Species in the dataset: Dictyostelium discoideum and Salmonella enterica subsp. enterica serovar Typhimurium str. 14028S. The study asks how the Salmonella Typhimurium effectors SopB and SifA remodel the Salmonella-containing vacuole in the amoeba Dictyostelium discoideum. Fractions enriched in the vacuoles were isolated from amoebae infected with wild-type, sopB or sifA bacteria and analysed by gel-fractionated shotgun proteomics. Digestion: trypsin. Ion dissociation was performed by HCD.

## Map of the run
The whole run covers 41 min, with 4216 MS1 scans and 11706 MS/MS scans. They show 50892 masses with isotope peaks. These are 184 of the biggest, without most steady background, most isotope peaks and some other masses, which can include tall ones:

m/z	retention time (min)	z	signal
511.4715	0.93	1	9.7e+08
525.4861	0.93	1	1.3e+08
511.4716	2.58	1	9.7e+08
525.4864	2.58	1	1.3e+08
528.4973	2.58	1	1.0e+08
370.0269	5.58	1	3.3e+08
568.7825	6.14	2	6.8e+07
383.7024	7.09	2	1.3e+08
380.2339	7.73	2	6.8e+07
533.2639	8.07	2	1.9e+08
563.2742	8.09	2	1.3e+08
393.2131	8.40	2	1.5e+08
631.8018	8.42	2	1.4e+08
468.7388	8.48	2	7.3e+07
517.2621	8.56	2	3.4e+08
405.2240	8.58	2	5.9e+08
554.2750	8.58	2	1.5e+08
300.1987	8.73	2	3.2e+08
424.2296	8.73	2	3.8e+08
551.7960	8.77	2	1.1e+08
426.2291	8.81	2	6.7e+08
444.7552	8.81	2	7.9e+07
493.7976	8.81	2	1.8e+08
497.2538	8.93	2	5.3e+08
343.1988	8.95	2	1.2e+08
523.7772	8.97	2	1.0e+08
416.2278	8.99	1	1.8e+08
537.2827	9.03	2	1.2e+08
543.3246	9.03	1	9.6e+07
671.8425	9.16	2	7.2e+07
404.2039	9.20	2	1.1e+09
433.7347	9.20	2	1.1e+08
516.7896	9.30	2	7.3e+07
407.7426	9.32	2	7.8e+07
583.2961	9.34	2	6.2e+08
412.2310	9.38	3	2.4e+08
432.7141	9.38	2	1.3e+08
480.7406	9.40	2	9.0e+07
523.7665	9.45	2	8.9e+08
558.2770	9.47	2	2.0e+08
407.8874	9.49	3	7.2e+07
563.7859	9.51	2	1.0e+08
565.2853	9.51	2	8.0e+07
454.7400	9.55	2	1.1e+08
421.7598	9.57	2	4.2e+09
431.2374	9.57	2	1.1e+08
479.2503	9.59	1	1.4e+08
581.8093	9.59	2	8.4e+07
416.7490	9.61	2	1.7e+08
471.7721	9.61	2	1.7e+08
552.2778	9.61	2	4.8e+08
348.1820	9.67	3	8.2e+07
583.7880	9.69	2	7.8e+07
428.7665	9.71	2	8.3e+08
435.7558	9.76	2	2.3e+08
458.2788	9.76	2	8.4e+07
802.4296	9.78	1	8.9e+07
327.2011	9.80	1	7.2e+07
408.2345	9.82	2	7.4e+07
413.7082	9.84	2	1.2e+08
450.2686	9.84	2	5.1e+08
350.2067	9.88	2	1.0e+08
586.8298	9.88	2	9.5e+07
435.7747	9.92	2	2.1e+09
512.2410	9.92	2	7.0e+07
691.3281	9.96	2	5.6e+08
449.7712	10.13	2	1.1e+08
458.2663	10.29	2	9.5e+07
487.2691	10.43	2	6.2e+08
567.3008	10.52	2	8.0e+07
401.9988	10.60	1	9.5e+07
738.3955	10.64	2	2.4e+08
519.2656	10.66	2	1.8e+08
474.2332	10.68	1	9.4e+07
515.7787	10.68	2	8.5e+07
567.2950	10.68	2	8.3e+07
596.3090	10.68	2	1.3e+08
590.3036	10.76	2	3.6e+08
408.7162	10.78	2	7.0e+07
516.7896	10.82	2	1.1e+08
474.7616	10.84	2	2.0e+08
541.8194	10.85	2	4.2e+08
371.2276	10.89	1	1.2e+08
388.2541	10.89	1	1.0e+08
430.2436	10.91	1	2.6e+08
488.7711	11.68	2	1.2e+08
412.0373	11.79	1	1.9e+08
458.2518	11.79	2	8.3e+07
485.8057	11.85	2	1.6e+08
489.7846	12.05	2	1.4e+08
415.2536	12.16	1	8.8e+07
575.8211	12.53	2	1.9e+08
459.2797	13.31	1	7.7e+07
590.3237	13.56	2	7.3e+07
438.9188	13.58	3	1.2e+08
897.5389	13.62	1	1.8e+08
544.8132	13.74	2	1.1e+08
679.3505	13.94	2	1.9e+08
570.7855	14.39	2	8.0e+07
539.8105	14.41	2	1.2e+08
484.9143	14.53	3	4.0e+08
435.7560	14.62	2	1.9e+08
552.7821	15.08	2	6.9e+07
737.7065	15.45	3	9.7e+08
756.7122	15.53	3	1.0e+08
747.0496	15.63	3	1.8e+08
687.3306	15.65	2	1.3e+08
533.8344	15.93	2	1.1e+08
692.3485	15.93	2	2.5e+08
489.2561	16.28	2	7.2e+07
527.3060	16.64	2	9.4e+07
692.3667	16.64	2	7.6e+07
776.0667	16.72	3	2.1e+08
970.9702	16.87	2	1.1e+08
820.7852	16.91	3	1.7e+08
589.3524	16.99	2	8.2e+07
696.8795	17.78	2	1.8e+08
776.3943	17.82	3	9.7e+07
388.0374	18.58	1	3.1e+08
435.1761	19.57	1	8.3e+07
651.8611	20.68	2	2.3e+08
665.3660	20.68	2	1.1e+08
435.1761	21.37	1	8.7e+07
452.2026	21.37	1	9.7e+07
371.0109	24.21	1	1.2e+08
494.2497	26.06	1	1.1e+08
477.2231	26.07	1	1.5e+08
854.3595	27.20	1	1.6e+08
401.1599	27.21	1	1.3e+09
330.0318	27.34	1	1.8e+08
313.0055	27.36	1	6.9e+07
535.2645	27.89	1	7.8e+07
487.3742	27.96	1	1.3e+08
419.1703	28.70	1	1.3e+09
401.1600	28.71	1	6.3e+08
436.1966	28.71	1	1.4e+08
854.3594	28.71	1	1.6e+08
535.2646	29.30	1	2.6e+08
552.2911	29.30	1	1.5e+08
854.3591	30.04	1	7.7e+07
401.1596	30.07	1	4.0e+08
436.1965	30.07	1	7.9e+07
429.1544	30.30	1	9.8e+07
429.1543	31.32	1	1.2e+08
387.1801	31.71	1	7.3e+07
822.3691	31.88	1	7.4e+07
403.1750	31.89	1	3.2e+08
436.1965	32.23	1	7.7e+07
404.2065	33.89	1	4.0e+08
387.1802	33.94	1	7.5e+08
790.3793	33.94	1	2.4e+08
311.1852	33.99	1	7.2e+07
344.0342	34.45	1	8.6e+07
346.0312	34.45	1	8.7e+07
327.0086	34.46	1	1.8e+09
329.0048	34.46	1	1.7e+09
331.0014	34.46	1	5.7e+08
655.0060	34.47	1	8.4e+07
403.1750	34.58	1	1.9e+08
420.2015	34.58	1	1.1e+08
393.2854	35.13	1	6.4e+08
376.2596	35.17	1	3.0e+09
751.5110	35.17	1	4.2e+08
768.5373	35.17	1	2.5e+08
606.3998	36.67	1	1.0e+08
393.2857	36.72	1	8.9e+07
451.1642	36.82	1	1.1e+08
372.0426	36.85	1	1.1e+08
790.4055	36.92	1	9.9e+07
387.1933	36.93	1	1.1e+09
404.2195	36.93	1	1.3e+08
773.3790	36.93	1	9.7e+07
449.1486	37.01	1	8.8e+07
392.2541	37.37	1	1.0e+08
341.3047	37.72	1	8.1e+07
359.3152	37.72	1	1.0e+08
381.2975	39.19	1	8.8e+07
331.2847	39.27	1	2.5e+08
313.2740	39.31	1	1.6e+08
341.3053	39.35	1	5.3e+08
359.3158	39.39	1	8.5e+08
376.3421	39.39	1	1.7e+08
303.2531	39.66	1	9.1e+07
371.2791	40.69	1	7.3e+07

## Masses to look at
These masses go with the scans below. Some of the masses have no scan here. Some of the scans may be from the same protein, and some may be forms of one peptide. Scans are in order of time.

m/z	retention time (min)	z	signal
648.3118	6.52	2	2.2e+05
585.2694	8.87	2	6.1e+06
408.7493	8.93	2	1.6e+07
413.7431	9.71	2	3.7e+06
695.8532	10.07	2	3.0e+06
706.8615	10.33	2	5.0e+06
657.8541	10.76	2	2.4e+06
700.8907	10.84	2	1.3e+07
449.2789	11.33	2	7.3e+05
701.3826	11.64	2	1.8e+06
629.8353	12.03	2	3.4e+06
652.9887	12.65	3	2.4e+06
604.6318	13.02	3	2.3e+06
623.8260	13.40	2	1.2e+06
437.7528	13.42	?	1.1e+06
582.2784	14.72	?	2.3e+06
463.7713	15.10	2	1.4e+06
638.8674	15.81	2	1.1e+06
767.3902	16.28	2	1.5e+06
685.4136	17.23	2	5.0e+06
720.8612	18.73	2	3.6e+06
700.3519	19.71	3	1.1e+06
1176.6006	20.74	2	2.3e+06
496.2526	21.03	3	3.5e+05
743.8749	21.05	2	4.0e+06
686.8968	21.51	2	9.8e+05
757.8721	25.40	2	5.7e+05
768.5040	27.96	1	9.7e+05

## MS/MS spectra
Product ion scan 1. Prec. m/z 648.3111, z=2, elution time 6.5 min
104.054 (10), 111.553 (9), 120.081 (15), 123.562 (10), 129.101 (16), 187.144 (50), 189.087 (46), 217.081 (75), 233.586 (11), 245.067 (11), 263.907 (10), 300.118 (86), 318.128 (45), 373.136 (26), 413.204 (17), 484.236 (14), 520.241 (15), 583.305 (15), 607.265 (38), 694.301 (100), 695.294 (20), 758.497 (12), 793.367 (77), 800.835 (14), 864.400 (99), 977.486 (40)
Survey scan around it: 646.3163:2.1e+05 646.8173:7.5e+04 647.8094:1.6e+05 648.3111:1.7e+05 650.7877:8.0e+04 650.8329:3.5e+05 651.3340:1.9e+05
Putative IDs:
1. SETIAVSSGSGDGK with an M+1 precursor, probability 0.99
Source protein: Acyl-CoA dehydrogenase family member 11 (DDB_G0270352, Q55BV1)
Annotation: y1-H2O 129.10; a2 189.09; b2 217.08; b3-H2O 300.12; b3 318.13; b4-H2O 413.20; b5-H2O 484.24; y6 520.24; b6-H2O 583.31; y7 607.27; y8 694.30; y9 793.37; y10 864.40; y11 977.49

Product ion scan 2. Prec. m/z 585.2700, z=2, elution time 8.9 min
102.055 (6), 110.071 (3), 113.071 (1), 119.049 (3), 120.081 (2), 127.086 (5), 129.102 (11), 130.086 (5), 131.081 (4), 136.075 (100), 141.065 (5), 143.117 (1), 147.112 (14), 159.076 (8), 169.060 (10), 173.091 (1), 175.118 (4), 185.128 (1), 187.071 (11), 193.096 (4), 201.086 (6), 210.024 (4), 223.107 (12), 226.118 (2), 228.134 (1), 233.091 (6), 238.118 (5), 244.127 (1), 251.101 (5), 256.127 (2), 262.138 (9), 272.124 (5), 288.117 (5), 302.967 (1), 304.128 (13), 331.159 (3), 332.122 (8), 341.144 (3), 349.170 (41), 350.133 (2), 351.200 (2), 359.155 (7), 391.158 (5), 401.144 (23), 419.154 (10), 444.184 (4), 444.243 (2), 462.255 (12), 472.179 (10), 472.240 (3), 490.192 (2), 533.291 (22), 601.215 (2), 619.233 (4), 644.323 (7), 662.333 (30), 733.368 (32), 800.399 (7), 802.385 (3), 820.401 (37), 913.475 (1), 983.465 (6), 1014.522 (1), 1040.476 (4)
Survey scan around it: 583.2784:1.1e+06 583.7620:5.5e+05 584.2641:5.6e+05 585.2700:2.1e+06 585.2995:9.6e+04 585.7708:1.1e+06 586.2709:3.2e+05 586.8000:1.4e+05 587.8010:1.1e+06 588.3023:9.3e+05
Putative IDs:
1. EGYSAEAISDK, probability 0.99
Source protein: Probable flavin-containing monoamine oxidase A (maoA, Q54IT3)
Annotation: a1 102.06; y1-H2O 129.10; y1-NH3 130.09; Imm-Y 136.08; y1 147.11; a2 159.08; b2-H2O 169.06; int AE-CO 173.09; int AI 185.13; b2 187.07; int AE 201.09; int YS-CO 223.11; int YS-H2O 233.09; y2-H2O 244.13; int YS 251.10; y2 262.14; int AEA 272.12; int SAE 288.12; y3-H2O 331.16; b3-H2O 332.12; y3 349.17; b3 350.13; int SAEA 359.16; b4-H2O 419.15; y4-H2O 444.24; y4 462.26; b5-H2O 490.19; y5 533.29; b6-H2O 619.23; y6-H2O 644.32; y6 662.33; y7 733.37; y8-H2O 802.39; y8 820.40; y9 983.47; y10 1040.48

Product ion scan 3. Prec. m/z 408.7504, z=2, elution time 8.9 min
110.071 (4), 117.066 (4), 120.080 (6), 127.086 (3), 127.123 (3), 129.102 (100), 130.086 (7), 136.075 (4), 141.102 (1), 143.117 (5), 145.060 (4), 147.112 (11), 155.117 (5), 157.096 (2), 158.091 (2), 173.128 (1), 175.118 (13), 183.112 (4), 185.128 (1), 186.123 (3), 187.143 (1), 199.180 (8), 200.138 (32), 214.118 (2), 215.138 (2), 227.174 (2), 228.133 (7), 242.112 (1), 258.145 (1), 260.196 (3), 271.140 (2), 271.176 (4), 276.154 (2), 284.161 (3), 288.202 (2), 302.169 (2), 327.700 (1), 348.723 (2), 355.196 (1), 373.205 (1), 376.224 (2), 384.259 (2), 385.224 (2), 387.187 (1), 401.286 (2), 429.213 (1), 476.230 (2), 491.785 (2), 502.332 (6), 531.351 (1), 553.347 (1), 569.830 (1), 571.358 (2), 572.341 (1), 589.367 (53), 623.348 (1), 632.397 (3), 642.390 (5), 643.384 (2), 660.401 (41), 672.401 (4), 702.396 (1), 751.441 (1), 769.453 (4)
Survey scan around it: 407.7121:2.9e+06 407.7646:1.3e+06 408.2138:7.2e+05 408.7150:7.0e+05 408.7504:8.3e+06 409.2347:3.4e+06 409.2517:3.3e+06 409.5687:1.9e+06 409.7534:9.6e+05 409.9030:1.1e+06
Putative IDs:
1. [Carbamidomethyl]-VASTLLR, probability 0.85
2. none of these, probability 0.15
Source protein: Mitochondrial-processing peptidase subunit beta (mppB, Q4W6B5)
Annotation: a1 129.10; b1 157.10; y1-NH3 158.09; y1 175.12; int TL-CO 187.14; int LL-CO 199.18; a2 200.14; int TL 215.14; int LL 227.17; b2 228.13; y2-NH3 271.18; int STL-H2O 284.16; y2 288.20; int STL 302.17; int ASTL 373.21; y3-NH3 384.26; y3 401.29; y4 502.33; y5-H2O 571.36; y5-NH3 572.34; y5 589.37; y6 660.40

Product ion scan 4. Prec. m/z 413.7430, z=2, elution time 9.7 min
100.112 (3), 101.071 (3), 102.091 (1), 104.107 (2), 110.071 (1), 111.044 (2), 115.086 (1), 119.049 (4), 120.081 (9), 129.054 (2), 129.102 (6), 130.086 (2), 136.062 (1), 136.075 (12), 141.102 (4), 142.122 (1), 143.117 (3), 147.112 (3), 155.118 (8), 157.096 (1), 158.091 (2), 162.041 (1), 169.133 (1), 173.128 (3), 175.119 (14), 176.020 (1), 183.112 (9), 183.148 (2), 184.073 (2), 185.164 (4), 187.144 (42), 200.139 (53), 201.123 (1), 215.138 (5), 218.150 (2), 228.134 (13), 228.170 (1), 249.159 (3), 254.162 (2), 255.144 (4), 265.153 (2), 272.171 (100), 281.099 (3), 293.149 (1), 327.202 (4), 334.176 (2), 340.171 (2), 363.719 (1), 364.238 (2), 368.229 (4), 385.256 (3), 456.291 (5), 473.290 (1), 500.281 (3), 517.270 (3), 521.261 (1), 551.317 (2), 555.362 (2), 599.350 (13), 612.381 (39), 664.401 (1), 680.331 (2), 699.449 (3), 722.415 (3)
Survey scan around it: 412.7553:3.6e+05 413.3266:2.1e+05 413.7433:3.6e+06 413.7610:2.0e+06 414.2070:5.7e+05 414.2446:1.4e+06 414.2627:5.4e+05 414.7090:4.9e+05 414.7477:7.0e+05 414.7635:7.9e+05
Putative IDs: unidentified

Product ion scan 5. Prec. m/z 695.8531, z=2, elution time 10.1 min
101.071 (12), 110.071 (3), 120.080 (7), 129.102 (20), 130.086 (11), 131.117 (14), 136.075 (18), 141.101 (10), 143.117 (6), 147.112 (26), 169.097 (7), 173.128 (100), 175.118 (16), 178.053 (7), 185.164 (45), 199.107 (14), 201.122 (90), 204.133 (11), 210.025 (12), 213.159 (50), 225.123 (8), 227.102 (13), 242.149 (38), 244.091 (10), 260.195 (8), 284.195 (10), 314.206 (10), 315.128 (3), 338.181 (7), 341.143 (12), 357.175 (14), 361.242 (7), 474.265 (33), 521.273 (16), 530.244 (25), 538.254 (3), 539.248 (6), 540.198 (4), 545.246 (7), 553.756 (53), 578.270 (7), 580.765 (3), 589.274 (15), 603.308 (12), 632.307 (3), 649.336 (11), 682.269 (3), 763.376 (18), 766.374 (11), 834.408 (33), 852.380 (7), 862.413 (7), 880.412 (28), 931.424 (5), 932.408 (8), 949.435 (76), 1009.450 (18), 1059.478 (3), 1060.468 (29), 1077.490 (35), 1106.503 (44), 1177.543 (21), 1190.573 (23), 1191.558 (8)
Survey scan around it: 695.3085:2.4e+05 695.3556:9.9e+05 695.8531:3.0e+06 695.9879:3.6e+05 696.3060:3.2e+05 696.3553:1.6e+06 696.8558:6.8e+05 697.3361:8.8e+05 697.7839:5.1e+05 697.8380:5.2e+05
Putative IDs:
1. SIIQDANQC[Carbamidomethyl]TIK, probability 0.99
Source protein: Probable flavin-containing monoamine oxidase A (maoA, Q54IT3)
Annotation: Imm-Q 101.07; y1-H2O 129.10; y1-NH3 130.09; y1 147.11; a2 173.13; b2 201.12; int IQ 242.15; int QD 244.09; y2 260.20; b3 314.21; int QDA 315.13; int IQD 357.18; y3 361.24; y4 521.27; y9-H2O²⁺ 530.24; y9²⁺ 539.25; y5-NH3 632.31; y5 649.34; y6 763.38; y7 834.41; y8-H2O 931.42; y8-NH3 932.41; y8 949.44; y9-H2O 1059.48; y9-NH3 1060.47; y9 1077.49; y10 1190.57

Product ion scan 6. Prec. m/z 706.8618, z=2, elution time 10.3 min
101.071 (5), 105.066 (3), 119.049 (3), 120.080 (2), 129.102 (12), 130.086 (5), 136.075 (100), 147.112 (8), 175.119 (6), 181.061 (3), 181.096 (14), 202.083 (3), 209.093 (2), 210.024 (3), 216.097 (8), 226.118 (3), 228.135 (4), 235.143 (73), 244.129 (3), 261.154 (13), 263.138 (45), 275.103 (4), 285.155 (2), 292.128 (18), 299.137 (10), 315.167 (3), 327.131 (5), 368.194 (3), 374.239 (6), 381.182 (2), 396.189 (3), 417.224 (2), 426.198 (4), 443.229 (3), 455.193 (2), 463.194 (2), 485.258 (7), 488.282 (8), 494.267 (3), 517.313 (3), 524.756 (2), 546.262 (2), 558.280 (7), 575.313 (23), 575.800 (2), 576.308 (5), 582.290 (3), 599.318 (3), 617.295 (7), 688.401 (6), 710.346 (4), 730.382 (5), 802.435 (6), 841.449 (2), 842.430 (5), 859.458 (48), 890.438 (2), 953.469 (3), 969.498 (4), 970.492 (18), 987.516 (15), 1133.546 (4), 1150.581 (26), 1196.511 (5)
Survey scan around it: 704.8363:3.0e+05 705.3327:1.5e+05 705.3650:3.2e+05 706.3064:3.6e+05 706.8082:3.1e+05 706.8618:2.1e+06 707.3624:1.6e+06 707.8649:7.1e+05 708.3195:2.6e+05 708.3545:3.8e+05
Putative IDs:
1. VYYQGNISNLNK, probability 0.99
Source protein: Probable flavin-containing monoamine oxidase A (maoA, Q54IT3)
Annotation: Imm-Q 101.07; y1-H2O 129.10; y1-NH3 130.09; Imm-Y 136.08; y1 147.11; int SN 202.08; int NI 228.14; a2 235.14; y2-NH3 244.13; y2 261.15; b2 263.14; int GNI 285.16; int YQ 292.13; int YY-CO 299.14; int NIS 315.17; int YY 327.13; y3 374.24; b3 426.20; int YYQ 455.19; int YQGN 463.19; y9-H2O²⁺ 485.26; y4 488.28; y9²⁺ 494.27; y5-NH3 558.28; y5 575.31; y10²⁺ 575.80; y6 688.40; y7 802.44; y8-H2O 841.45; y8-NH3 842.43; y8 859.46; y9-H2O 969.50; y9-NH3 970.49; y9 987.52; y10-NH3 1133.55; y10 1150.58

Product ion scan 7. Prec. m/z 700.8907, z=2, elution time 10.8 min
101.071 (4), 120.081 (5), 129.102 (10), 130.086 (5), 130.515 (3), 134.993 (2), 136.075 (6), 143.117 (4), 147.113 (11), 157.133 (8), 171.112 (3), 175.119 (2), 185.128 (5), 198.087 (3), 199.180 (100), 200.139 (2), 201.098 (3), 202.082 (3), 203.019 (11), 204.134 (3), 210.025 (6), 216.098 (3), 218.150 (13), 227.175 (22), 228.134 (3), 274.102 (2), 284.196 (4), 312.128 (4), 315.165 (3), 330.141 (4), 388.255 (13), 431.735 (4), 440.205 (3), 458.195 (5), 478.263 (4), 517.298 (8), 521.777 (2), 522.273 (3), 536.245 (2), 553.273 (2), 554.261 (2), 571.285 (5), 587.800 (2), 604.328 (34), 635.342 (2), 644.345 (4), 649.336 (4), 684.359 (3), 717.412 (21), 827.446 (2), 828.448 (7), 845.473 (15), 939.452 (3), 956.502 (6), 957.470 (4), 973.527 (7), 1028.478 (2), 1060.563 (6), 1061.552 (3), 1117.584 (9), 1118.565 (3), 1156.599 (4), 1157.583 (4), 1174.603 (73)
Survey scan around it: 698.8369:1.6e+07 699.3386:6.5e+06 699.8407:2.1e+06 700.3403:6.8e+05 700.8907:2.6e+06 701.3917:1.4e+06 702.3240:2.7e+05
Putative IDs:
1. LIGGSQQISEGLAK, probability 0.99
Source protein: Probable flavin-containing monoamine oxidase A (maoA, Q54IT3)
Annotation: Imm-Q 101.07; y1-H2O 129.10; y1-NH3 130.09; int IG-CO 143.12; y1 147.11; int LA-CO 157.13; int IG 171.11; int LA 185.13; int SQ-H2O 198.09; a2 199.18; y2-H2O 200.14; int GGS 202.08; int SQ 216.10; y2 218.15; b2 227.18; int IGG 228.13; int SEG 274.10; b3 284.20; int IGGS 315.17; int GGSQ 330.14; y4 388.26; y9-H2O²⁺ 478.26; y5 517.30; y10-H2O²⁺ 521.78; y10-NH3²⁺ 522.27; y12²⁺ 587.80; y6 604.33; y13-H2O²⁺ 635.34; y13²⁺ 644.35; b7 684.36; y7 717.41; y8-NH3 828.45; y8 845.47; y9-NH3 956.50; y9 973.53; y10 1060.56; y11 1117.58; y12-H2O 1156.60; y12-NH3 1157.58; y12 1174.60

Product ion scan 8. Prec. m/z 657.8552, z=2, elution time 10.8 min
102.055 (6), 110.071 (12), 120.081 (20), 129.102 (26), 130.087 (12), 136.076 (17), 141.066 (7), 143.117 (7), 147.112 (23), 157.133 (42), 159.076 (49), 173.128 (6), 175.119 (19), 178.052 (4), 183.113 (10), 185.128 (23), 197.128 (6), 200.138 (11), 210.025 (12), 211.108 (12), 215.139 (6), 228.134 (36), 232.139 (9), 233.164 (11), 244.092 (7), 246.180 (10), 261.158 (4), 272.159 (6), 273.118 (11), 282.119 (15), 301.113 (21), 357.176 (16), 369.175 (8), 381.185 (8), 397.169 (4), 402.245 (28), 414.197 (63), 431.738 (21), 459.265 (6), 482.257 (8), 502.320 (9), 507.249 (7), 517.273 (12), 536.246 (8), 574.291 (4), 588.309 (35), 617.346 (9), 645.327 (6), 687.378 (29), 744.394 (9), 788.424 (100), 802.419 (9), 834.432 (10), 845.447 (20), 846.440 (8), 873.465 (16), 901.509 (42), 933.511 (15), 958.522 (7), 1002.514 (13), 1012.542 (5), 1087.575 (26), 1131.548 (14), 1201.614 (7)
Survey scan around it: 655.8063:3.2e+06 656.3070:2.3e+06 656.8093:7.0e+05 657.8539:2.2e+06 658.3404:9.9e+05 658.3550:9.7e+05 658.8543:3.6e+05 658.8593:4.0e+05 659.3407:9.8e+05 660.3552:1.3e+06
Putative IDs:
1. INE[Carbamidomethyl]ITVADVQR, probability 0.75
2. none of these, probability 0.25
Source protein: Mitochondrial-processing peptidase subunit beta (mppB, Q4W6B5), if the peptide is right
Annotation: y1 175.12; int IT-H2O 197.13; a2 200.14; b2-NH3 211.11; int IT 215.14; b2 228.13; int TVA 272.16; int NE[Carbamidomethyl]-CO 273.12; int NE[Carbamidomethyl] 301.11; b3-NH3 397.17; y3 402.25; b3 414.20; y4 517.27; y5 588.31; y6 687.38; y7 788.42; y8 901.51; y9 1087.58; y10 1201.61

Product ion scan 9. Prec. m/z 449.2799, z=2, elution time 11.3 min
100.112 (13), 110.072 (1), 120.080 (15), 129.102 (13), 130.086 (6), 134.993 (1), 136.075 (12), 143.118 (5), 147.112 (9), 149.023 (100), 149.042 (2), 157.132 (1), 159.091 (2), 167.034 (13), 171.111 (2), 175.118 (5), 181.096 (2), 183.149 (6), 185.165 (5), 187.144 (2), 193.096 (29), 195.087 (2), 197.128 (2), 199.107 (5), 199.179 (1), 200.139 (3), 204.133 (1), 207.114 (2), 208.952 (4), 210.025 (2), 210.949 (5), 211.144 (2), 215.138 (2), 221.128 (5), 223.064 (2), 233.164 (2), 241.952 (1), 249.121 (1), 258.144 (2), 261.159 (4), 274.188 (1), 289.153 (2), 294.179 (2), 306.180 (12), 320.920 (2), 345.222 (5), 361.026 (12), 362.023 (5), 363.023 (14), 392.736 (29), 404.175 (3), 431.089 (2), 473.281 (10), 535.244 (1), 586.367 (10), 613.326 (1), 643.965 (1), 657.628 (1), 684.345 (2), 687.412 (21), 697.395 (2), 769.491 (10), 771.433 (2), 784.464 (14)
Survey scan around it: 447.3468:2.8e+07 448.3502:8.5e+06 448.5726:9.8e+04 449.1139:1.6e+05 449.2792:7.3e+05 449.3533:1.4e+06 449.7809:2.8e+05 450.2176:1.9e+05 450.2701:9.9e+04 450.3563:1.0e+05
Putative IDs:
1. LPTIQGIR, probability 0.95
Source protein: Amine oxidase domain-containing protein (DDB_G0267592, Q55GN4)
Annotation: y1 175.12; a2 183.15; b2 211.14; b3-H2O 294.18; y3 345.22; y7²⁺ 392.74; y4 473.28; y5 586.37; y6 687.41; y7 784.46

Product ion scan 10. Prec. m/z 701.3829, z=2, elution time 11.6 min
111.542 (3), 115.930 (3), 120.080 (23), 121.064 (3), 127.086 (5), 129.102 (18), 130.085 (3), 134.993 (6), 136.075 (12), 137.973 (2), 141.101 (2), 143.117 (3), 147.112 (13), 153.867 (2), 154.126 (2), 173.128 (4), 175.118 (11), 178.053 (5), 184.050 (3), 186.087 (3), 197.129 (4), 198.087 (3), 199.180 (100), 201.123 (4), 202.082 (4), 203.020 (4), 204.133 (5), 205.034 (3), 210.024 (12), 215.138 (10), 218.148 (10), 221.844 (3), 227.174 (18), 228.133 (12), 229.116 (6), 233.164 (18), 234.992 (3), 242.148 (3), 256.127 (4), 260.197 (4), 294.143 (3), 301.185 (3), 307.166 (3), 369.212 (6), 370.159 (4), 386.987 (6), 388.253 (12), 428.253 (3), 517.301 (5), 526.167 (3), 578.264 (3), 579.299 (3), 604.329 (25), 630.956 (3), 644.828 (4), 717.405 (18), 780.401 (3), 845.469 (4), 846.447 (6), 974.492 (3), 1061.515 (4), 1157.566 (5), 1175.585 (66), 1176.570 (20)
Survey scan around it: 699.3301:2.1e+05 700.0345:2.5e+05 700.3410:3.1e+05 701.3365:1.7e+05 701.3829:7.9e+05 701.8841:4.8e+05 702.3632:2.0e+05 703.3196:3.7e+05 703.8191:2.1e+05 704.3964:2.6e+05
Relative to scan 7, the neutral mass is about 0.98 Da heavier. The peaks in common include scan 7's b2, y1, y2, y4, y5, y6 and y7. Moved by the same mass, divided by the ion's charge: scan 7's y8 to 846.45, y12 to 1175.59, y13²⁺ to 644.83.
Putative IDs:
1. LIGGSQQ[Deamidated]ISEGLAK, probability 0.60
2. LIGGSQ[Deamidated]QISEGLAK, probability 0.35
The site of the modification is ambiguous.
Source protein: Probable flavin-containing monoamine oxidase A (maoA, Q54IT3)
Annotation, taking the likeliest candidate: y1-H2O 129.10; y1-NH3 130.09; y1 147.11; a2 199.18; y2-NH3 201.12; int GGS 202.08; y2 218.15; b2 227.17; int IGG 228.13; int GLA 242.15; y4 388.25; b5 428.25; y5 517.30; y12-H2O²⁺ 579.30; y6 604.33; y13²⁺ 644.83; y7 717.41; y8 846.45; y12-H2O 1157.57; y12 1175.59

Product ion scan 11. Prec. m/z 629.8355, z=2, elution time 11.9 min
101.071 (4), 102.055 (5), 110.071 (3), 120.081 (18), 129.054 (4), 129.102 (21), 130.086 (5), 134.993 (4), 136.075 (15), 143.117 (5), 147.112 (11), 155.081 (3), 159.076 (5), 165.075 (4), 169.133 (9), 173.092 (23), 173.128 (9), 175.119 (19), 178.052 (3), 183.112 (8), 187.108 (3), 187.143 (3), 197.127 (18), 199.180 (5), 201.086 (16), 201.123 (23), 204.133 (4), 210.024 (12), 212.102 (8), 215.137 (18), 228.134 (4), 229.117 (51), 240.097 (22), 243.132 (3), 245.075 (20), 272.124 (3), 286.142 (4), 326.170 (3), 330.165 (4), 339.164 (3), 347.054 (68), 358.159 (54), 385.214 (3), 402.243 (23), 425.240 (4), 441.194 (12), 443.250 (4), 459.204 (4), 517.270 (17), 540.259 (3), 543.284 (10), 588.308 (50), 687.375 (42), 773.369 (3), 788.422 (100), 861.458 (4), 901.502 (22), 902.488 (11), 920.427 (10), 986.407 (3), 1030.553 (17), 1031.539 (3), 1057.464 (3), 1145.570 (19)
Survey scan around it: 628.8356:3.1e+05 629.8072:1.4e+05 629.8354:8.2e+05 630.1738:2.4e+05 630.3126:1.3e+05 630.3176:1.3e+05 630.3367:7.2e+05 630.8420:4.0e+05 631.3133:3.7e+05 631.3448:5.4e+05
Putative IDs:
1. IN[Deamidated]EITVADVQR, probability 0.99
Source protein: Mitochondrial-processing peptidase subunit beta (mppB, Q4W6B5)
Annotation: Imm-Q 101.07; Imm-E 102.06; y1 175.12; int IT-CO 187.14; int IT-H2O 197.13; a2 201.12; int IT 215.14; int VQ 228.13; b2 229.12; int EI 243.13; int N[Deamidated]E 245.08; y5-NH3²⁺ 286.14; a3 330.17; b3 358.16; y3-NH3 385.21; y3 402.24; int EITV 443.25; int N[Deamidated]EIT 459.20; y4 517.27; y5 588.31; y6 687.38; y7 788.42; y8 901.50; y9 1030.55; y10 1145.57

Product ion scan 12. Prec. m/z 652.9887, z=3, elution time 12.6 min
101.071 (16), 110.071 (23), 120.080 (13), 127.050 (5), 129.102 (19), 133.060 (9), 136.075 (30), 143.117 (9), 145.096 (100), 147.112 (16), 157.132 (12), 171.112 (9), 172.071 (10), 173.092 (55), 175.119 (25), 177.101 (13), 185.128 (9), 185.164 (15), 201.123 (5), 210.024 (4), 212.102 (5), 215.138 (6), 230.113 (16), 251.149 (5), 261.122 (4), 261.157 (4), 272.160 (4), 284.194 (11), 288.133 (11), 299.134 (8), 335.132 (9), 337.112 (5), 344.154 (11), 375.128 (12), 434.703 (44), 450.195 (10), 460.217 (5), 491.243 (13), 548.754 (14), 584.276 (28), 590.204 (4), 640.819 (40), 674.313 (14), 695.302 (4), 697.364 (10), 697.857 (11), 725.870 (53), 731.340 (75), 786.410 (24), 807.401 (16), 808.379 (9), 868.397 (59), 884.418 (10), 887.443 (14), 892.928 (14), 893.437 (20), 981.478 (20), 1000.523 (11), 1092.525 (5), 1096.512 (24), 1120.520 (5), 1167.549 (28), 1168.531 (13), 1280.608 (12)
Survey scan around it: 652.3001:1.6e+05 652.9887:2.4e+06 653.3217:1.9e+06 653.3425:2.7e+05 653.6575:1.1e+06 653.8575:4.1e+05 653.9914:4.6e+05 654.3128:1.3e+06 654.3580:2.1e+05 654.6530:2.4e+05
Putative IDs:
1. TAGNYGLLADIHGGAQQDR, probability 0.99
Source protein: Probable flavin-containing monoamine oxidase A (maoA, Q54IT3)
Annotation: Imm-Q 101.07; Imm-H 110.07; Imm-Y 136.08; int GL-CO 143.12; a2 145.10; int LA-CO 157.13; int GL 171.11; int GN 172.07; b2 173.09; y1 175.12; int LA 185.13; b3-H2O 212.10; b3 230.11; int IH 251.15; int GLL 284.19; int GNY 335.13; b4 344.15; y8²⁺ 434.70; y9²⁺ 491.24; y10²⁺ 548.75; y11²⁺ 584.28; y12²⁺ 640.82; y6 674.31; y13²⁺ 697.36; y14²⁺ 725.87; y7 731.34; y15²⁺ 807.40; y8 868.40; y17-NH3²⁺ 884.42; y17²⁺ 892.93; y17²⁺ 13C 893.44; y9 981.48; y10 1096.51; y11 1167.55

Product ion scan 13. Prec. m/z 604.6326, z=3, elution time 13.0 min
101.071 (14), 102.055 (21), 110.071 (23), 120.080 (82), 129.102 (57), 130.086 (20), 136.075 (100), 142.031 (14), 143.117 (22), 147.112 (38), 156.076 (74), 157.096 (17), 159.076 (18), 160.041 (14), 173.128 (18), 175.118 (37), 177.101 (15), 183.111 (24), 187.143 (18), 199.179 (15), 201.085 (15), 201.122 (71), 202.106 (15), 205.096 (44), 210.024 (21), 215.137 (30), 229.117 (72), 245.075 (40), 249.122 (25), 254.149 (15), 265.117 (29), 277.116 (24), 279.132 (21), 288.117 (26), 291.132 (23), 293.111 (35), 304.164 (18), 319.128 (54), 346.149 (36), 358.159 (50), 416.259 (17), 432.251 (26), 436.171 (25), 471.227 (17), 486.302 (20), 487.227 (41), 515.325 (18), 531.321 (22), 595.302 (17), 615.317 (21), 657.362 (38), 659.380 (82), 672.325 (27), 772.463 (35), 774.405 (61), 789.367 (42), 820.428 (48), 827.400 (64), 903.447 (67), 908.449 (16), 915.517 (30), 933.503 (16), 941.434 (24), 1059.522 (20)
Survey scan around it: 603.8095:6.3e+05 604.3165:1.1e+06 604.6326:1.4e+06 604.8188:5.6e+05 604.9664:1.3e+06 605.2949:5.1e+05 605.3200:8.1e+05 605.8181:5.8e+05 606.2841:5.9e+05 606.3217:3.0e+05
Putative IDs:
1. IDELSAELNPDKPYAH, probability 0.90
Source protein: Probable flavin-containing monoamine oxidase A (maoA, Q54IT3)
Annotation: Imm-E 102.06; Imm-H 110.07; Imm-Y 136.08; y1 156.08; a2 201.12; b2 229.12; int SAE 288.12; b3 358.16; y8²⁺ 471.23; y4 487.23; y5 615.32; y7 827.40; y8 941.43

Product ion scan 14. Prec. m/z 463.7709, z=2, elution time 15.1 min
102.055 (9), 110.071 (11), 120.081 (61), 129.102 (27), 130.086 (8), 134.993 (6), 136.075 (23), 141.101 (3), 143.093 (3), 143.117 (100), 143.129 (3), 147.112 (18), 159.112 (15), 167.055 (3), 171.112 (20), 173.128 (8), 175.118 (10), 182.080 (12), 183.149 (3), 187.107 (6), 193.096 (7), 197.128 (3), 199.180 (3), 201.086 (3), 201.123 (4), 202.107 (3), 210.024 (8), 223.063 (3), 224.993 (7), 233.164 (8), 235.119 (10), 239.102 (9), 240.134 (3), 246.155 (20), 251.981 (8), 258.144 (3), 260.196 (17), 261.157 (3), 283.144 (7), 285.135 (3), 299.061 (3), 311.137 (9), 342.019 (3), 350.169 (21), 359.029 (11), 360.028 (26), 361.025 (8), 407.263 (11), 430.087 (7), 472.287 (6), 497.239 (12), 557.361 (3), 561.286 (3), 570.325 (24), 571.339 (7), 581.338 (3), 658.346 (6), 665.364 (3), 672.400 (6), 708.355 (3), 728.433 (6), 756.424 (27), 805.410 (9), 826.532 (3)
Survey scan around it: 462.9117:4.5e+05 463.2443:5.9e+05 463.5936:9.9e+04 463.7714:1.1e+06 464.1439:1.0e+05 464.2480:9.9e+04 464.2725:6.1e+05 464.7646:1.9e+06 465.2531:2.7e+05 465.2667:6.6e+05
Putative IDs:
1. GLSVYFIK, probability 0.98
Source protein: Acyl-CoA dehydrogenase family member 11 (DDB_G0270352, Q55BV1)
Annotation: Imm-F 120.08; y1-H2O 129.10; y1-NH3 130.09; Imm-Y 136.08; a2 143.12; y1 147.11; int SV-CO 159.11; b2 171.11; int LS-CO 173.13; int SV 187.11; int LS 201.12; int FI-CO 233.16; b3-H2O 240.13; b3 258.14; y2 260.20; int FI 261.16; int YF-CO 283.14; int YF 311.14; int SVY 350.17; y3 407.26; int SVYF 497.24; y4 570.33; y6 756.42

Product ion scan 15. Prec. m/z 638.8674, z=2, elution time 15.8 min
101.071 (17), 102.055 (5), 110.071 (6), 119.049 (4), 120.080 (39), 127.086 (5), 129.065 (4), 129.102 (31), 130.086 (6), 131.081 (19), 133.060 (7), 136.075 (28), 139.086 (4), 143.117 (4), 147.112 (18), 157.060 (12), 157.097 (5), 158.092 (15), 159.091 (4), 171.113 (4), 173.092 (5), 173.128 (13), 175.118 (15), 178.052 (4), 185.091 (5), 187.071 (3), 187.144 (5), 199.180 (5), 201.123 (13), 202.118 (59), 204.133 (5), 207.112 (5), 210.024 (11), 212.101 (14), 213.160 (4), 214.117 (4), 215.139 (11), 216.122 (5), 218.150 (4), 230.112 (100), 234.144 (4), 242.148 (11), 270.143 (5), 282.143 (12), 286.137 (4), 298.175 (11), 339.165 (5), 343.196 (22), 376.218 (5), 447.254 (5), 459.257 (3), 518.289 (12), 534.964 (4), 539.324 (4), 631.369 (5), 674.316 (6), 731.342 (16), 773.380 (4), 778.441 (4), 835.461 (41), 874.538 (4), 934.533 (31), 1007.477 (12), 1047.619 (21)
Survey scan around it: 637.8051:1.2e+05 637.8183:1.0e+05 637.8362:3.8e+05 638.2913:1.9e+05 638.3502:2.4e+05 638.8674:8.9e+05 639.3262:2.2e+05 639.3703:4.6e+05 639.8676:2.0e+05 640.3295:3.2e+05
Putative IDs:
1. [Carbamidomethyl]-TAIVGFIAASAAK, probability 0.50
2. none of these, probability 0.50
Source protein: Probable flavin-containing monoamine oxidase A (maoA, Q54IT3), if the peptide is right
Annotation: Imm-F 120.08; y1-H2O 129.10; y1-NH3 130.09; a1 131.08; y1 147.11; int VG 157.10; y2-NH3 201.12; a2 202.12; b2-H2O 212.10; int IV 213.16; y2 218.15; b2 230.11; b3 343.20; y4 376.22; y5 447.25; y10-NH3²⁺ 459.26; y6 518.29; y7 631.37; y8 778.44; y9 835.46; y10 934.53; y11 1047.62

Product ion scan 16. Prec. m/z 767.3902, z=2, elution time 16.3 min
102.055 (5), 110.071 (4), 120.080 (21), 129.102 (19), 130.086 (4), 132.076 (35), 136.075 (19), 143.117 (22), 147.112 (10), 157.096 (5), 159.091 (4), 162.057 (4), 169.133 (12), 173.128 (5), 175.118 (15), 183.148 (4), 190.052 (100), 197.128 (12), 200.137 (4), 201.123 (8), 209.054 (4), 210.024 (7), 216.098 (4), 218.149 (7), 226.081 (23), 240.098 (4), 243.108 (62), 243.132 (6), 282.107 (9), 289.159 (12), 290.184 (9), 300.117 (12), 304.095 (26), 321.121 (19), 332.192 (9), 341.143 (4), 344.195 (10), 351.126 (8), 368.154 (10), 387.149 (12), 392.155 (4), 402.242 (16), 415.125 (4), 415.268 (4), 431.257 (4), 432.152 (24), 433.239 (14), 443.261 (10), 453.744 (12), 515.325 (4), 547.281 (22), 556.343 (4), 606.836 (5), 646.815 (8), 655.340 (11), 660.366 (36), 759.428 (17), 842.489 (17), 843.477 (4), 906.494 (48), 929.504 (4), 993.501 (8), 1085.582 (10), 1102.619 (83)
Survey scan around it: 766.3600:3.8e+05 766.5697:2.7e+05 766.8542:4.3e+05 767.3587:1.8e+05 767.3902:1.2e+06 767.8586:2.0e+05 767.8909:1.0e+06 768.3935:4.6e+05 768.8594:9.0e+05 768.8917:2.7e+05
Putative IDs:
1. [Acetyl]-M[Oxidation]NQPVFVLNTNAK, probability 0.99
Source protein: T-complex protein 1 subunit gamma (cct3, Q54TH8)
Annotation: Imm-F 120.08; y1-H2O 129.10; y1-NH3 130.09; y1 147.11; a1 162.06; int PV-CO 169.13; b1 190.05; int PV 197.13; y2-H2O 200.14; y2-NH3 201.12; int NT 216.10; y2 218.15; b2-CH4SO 240.10; int NQ 243.11; b2 304.10; y3 332.19; int PVF 344.20; b3-CH4SO 368.15; b3-NH3 415.13; b3 432.15; y4 433.24; int PVFV 443.26; y5 547.28; int PVFVL 556.34; y11-H2O²⁺ 606.84; y6 660.37; y7 759.43; y8 906.49; y10 1102.62

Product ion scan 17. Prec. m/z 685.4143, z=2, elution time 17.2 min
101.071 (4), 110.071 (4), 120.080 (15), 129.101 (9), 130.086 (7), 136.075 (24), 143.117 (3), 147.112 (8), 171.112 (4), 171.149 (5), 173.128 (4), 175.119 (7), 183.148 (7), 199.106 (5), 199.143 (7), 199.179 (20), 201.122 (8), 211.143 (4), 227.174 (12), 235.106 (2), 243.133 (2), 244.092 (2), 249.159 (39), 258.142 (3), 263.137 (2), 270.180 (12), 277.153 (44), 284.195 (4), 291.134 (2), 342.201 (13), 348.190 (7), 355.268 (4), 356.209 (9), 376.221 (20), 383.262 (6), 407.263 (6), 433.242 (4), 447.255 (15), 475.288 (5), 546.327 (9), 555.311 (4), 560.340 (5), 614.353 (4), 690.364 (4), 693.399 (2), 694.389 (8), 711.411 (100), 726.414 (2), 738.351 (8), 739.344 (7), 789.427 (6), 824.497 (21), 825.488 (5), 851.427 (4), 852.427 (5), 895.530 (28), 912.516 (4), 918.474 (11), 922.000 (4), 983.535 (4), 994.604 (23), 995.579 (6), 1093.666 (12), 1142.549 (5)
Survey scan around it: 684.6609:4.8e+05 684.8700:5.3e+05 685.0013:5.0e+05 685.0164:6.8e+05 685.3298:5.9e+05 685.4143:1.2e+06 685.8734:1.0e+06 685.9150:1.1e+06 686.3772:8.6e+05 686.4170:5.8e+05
Putative IDs:
1. YIVVAIPPTLAGR, probability 0.99
Source protein: Probable flavin-containing monoamine oxidase A (maoA, Q54IT3)
Annotation: Imm-Y 136.08; int VA-CO 143.12; int VA 171.11; int VV-CO 171.15; y1 175.12; int IP-CO 183.15; int PT 199.11; int VV 199.14; int IP 211.14; a2 249.16; int VVA 270.18; b2 277.15; int VAI 284.20; y7²⁺ 356.21; b3 376.22; int IVVA 383.26; b4 475.29; b5 546.33; y6 614.35; y7-H2O 693.40; y7-NH3 694.39; y7 711.41; y8 824.50; y9 895.53; y10 994.60; y11 1093.67

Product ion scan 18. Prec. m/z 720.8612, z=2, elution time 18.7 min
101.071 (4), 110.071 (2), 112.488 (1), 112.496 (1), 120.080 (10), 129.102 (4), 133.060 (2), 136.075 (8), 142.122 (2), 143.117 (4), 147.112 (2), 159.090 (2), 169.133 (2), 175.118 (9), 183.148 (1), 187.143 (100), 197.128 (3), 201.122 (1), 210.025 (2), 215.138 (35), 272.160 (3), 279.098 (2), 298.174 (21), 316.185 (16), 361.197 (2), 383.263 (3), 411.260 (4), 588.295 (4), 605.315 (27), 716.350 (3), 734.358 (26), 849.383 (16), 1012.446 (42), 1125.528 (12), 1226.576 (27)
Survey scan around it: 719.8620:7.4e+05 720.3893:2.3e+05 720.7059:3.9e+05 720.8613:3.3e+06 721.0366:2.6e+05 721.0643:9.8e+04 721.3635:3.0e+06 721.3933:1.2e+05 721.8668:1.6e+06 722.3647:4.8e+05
Putative IDs:
1. TITIYDEPFWR, probability 0.99
Source protein: Probable flavin-containing monoamine oxidase A (maoA, Q54IT3)
Annotation: Imm-F 120.08; Imm-Y 136.08; Imm-W 159.09; y1 175.12; a2 187.14; b2-H2O 197.13; b2 215.14; int YD 279.10; b3-H2O 298.17; b3 316.19; y2 361.20; b4-H2O 411.26; y4-NH3 588.30; y4 605.32; y5-H2O 716.35; y5 734.36; y6 849.38; y7 1012.45; y8 1125.53; y9 1226.58

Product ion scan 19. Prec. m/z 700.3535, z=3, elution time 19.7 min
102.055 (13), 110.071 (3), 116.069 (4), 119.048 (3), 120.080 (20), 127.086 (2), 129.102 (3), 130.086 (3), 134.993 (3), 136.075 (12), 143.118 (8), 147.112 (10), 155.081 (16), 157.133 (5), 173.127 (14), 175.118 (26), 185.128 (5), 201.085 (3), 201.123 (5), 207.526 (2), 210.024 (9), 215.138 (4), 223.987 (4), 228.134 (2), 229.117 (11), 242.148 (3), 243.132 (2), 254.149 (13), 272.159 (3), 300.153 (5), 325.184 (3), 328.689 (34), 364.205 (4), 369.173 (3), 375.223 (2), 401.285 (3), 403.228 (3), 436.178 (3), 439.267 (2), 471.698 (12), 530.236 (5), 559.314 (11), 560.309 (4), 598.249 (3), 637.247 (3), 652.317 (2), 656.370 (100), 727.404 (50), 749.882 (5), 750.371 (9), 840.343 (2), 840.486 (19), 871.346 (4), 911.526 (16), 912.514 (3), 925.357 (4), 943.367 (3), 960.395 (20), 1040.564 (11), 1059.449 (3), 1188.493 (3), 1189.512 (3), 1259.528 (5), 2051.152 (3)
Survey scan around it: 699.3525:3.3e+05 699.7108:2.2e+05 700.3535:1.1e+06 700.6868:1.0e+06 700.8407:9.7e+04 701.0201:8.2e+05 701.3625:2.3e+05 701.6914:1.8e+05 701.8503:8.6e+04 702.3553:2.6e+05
Putative IDs:
1. GPVDNDGFSAVEAIAPGVIDR, probability 0.99
Source protein: ATP synthase subunit alpha (atpA, Q7CPE1, Salmonella typhimurium)
Annotation: Imm-E 102.06; Imm-F 120.08; a2 127.09; b2 155.08; int AI-CO 157.13; y1 175.12; int AI 185.13; int EA 201.09; int VE-CO 201.12; int VE 229.12; b3 254.15; int AVE 300.15; int APGV 325.18; y6²⁺ 328.69; y7²⁺ 364.21; b4 369.17; y3 403.23; y5 559.31; b6 598.25; b7-H2O 637.25; y6 656.37; y7 727.40; y8 840.49; b9-H2O 871.35; y9 911.53; b10-NH3 943.37; b10 960.40; y10 1040.56; b11 1059.45; b12 1188.49; b13 1259.53

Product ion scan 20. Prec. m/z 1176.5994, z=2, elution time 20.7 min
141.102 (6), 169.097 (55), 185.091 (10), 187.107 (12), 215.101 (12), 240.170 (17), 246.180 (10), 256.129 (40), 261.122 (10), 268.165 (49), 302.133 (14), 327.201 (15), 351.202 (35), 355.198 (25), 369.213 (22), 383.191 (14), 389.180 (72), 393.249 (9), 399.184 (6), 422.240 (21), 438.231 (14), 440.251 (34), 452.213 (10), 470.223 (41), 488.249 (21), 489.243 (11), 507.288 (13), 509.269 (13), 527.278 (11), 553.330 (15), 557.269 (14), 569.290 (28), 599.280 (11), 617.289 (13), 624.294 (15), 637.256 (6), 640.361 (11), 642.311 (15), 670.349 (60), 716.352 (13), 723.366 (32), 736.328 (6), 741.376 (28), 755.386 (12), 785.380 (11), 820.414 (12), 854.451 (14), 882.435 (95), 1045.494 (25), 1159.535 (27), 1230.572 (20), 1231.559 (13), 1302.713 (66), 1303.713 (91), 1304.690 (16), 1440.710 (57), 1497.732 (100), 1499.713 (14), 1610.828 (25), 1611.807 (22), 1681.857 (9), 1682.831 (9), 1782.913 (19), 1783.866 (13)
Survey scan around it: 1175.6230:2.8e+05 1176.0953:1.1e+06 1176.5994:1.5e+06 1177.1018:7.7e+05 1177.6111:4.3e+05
Putative IDs:
1. DVSPAVTAIGPIANYPDYNFVK with an M+1 precursor, probability 0.99
Source protein: Mitochondrial-processing peptidase subunit beta (mppB, Q4W6B5)
Annotation: int PA-CO 141.10; int PA 169.10; int SP 185.09; a2 187.11; b2 215.10; y2 246.18; int SPA 256.13; int YP 261.12; int PAV 268.17; b3 302.13; int VSPA 355.20; int PAVT 369.21; y3 393.25; b4 399.18; int PAVTA 440.25; b5-H2O 452.21; b5 470.22; y4 507.29; int PAVTAI 553.33; b6 569.29; int PDYNF 637.26; b8-H2O 723.37; int PDYNFV 736.33; b8 741.38; y6 785.38; b9 854.45; y7 882.44; y8 1045.49; y9 1159.54; y10 1230.57; y12 1440.71; y13 1497.73; y14 1610.83; b17 1681.86; y16 1782.91

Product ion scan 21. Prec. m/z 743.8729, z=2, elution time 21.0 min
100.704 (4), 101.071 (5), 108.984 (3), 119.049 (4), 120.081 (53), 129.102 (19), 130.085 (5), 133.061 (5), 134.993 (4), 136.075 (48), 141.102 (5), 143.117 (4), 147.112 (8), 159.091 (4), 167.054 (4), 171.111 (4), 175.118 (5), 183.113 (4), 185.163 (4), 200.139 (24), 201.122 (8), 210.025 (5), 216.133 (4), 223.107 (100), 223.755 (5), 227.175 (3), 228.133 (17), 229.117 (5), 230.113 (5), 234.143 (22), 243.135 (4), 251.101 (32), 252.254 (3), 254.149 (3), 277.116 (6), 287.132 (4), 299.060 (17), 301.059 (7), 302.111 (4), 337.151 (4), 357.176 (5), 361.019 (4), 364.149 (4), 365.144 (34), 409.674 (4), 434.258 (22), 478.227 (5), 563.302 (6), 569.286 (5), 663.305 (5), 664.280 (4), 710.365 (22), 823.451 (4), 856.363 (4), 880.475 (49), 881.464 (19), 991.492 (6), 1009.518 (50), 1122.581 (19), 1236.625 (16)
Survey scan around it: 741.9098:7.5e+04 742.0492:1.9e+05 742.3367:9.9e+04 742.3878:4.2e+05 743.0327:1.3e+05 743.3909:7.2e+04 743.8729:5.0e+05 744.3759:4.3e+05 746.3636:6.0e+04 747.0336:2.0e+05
Putative IDs:
1. SYNLEGLFESISK, probability 0.99
Source protein: Probable flavin-containing monoamine oxidase A (maoA, Q54IT3)
Annotation: Imm-F 120.08; y1-H2O 129.10; y1-NH3 130.09; Imm-Y 136.08; int GL-CO 143.12; y1 147.11; int GL 171.11; int SI-H2O 183.11; int NL-CO 200.14; int SI 201.12; y2-H2O 216.13; a2 223.11; int NL 228.13; y2 234.14; int LE 243.14; b2 251.10; int FE 277.12; a3 337.15; int NLE 357.18; int FES 364.15; b3 365.14; y4 434.26; b4 478.23; y5 563.30; b6 664.28; y6 710.37; y7 823.45; y8 880.48; y9-H2O 991.49; y9 1009.52; y10 1122.58; y11 1236.63

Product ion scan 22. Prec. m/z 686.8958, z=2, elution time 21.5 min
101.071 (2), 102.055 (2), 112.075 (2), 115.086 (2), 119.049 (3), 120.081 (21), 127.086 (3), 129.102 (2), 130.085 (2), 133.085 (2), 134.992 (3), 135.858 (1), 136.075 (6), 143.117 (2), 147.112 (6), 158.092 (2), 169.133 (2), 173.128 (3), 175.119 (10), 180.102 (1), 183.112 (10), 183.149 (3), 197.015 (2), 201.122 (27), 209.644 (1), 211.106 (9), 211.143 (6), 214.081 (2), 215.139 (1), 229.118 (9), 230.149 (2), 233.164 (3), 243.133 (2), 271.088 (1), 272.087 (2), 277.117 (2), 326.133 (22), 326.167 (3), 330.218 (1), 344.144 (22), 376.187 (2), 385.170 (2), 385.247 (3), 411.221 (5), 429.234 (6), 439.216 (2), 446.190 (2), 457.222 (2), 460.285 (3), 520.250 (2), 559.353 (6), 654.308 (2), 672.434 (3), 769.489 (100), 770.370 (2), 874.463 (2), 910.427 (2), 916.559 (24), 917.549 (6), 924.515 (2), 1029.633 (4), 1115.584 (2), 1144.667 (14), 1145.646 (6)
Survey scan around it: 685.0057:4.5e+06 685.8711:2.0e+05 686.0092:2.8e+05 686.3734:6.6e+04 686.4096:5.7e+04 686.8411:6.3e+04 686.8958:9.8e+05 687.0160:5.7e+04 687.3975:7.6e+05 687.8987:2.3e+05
Putative IDs:
1. EVDLFPIVTLAR, probability 0.99
Source protein: Amine oxidase domain-containing protein (DDB_G0267592, Q55GN4)
Annotation: a1 102.06; Imm-F 120.08; y1-NH3 158.09; y1 175.12; int PI-CO 183.15; a2 201.12; b2-H2O 211.11; int PI 211.14; int TL 215.14; b2 229.12; b3-H2O 326.13; b3 344.14; int DLF 376.19; y7²⁺ 385.25; a4 429.23; b4-H2O 439.22; b4 457.22; y4 460.29; y5 559.35; y6 672.43; y7 769.49; y8 916.56; y9 1029.63; y10 1144.67

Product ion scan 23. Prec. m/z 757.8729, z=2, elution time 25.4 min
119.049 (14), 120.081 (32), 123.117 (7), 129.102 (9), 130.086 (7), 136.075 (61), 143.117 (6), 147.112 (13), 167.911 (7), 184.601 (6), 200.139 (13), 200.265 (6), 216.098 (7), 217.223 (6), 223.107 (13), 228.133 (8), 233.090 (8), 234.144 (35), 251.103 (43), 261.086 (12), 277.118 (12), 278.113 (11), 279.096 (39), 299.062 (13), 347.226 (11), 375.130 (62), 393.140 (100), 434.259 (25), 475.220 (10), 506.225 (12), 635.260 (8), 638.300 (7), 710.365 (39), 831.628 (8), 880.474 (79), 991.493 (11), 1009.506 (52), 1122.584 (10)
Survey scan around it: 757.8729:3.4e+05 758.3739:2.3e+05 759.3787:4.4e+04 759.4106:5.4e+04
Relative to scan 21, the neutral mass is about 28.00 Da heavier. Shared peaks include that scan's y1, y2, y4, y6, y8, y9 and y10. Moved by the same mass: scan 21's b2 to 279.10, b3 to 393.14, b4 to 506.23.
Putative IDs:
1. [Formyl]-SYNLEGLFESISK, probability 0.60
2. S[Formyl]YNLEGLFESISK, probability 0.25
3. none of these, probability 0.15
The site of the modification is ambiguous.
Source protein: Probable flavin-containing monoamine oxidase A (maoA, Q54IT3)
Annotation, taking the likeliest candidate: Imm-F 120.08; y1-H2O 129.10; y1-NH3 130.09; Imm-Y 136.08; y1 147.11; int NL-CO 200.14; int NL 228.13; y2 234.14; a2 251.10; b2-H2O 261.09; int FE 277.12; int YN 278.11; b2 279.10; y3 347.23; b3-H2O 375.13; b3 393.14; y4 434.26; b4 506.23; b5 635.26; y6 710.37; y8 880.47; y9-H2O 991.49; y9 1009.51; y10 1122.58

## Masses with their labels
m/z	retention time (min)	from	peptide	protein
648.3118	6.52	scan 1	SETIAVSSGSGDGK with an M+1 precursor	Acyl-CoA dehydrogenase family member 11 (Q55BV1)
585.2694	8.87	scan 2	EGYSAEAISDK	maoA
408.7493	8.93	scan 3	[Carbamidomethyl]-VASTLLR	mppB
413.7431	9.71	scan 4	unassigned	-
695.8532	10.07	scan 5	SIIQDANQC[Carbamidomethyl]TIK	maoA
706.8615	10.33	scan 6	VYYQGNISNLNK	maoA
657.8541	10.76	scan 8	INE[Carbamidomethyl]ITVADVQR (uncertain)	mppB, if the peptide is right
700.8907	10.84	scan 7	LIGGSQQISEGLAK	maoA
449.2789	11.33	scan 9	LPTIQGIR	Amine oxidase domain-containing protein (Q55GN4)
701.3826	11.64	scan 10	LIGGSQQ[Deamidated]ISEGLAK (site uncertain)	maoA
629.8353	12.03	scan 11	IN[Deamidated]EITVADVQR	mppB
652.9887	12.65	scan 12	TAGNYGLLADIHGGAQQDR	maoA
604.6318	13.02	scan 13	IDELSAELNPDKPYAH	maoA
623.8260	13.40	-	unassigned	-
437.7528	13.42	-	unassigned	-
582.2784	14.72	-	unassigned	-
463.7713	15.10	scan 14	GLSVYFIK	Acyl-CoA dehydrogenase family member 11 (Q55BV1)
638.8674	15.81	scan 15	[Carbamidomethyl]-TAIVGFIAASAAK (uncertain)	maoA, if the peptide is right
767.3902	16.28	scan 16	[Acetyl]-M[Oxidation]NQPVFVLNTNAK	cct3
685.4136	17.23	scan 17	YIVVAIPPTLAGR	maoA
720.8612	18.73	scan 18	TITIYDEPFWR	maoA
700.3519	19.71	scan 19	GPVDNDGFSAVEAIAPGVIDR	atpA
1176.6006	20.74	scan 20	DVSPAVTAIGPIANYPDYNFVK with an M+1 precursor	mppB
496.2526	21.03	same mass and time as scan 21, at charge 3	SYNLEGLFESISK	maoA
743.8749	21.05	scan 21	SYNLEGLFESISK	maoA
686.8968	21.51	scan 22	EVDLFPIVTLAR	Amine oxidase domain-containing protein (Q55GN4)
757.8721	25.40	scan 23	[Formyl]-SYNLEGLFESISK (site uncertain)	maoA
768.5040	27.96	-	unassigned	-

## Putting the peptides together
- Scans 1 and 14: 2 peptides of Acyl-CoA dehydrogenase family member 11 (DDB_G0270352, Q55BV1). These scans cover residues 201-214 and 255-262 of its 628 residues.
- Scans 2, 5, 6, 7, 10, 12, 13, 17, 18, 21 and 23: 9 peptides of Probable flavin-containing monoamine oxidase A (maoA, Q54IT3). These scans cover residues 96-136, 190-222, 237-248, 259-271, 297-307 and 309-319 of its 456 residues. Scan 15 may belong here too.
- Scans 3, 11 and 20: 3 peptides of Mitochondrial-processing peptidase subunit beta (mppB, Q4W6B5). These scans cover residues 422-461 of its 469 residues. Scan 8 may belong here too.
- Scans 9 and 22: 2 peptides of Amine oxidase domain-containing protein (DDB_G0267592, Q55GN4). These scans cover residues 219-230 and 441-448 of its 531 residues.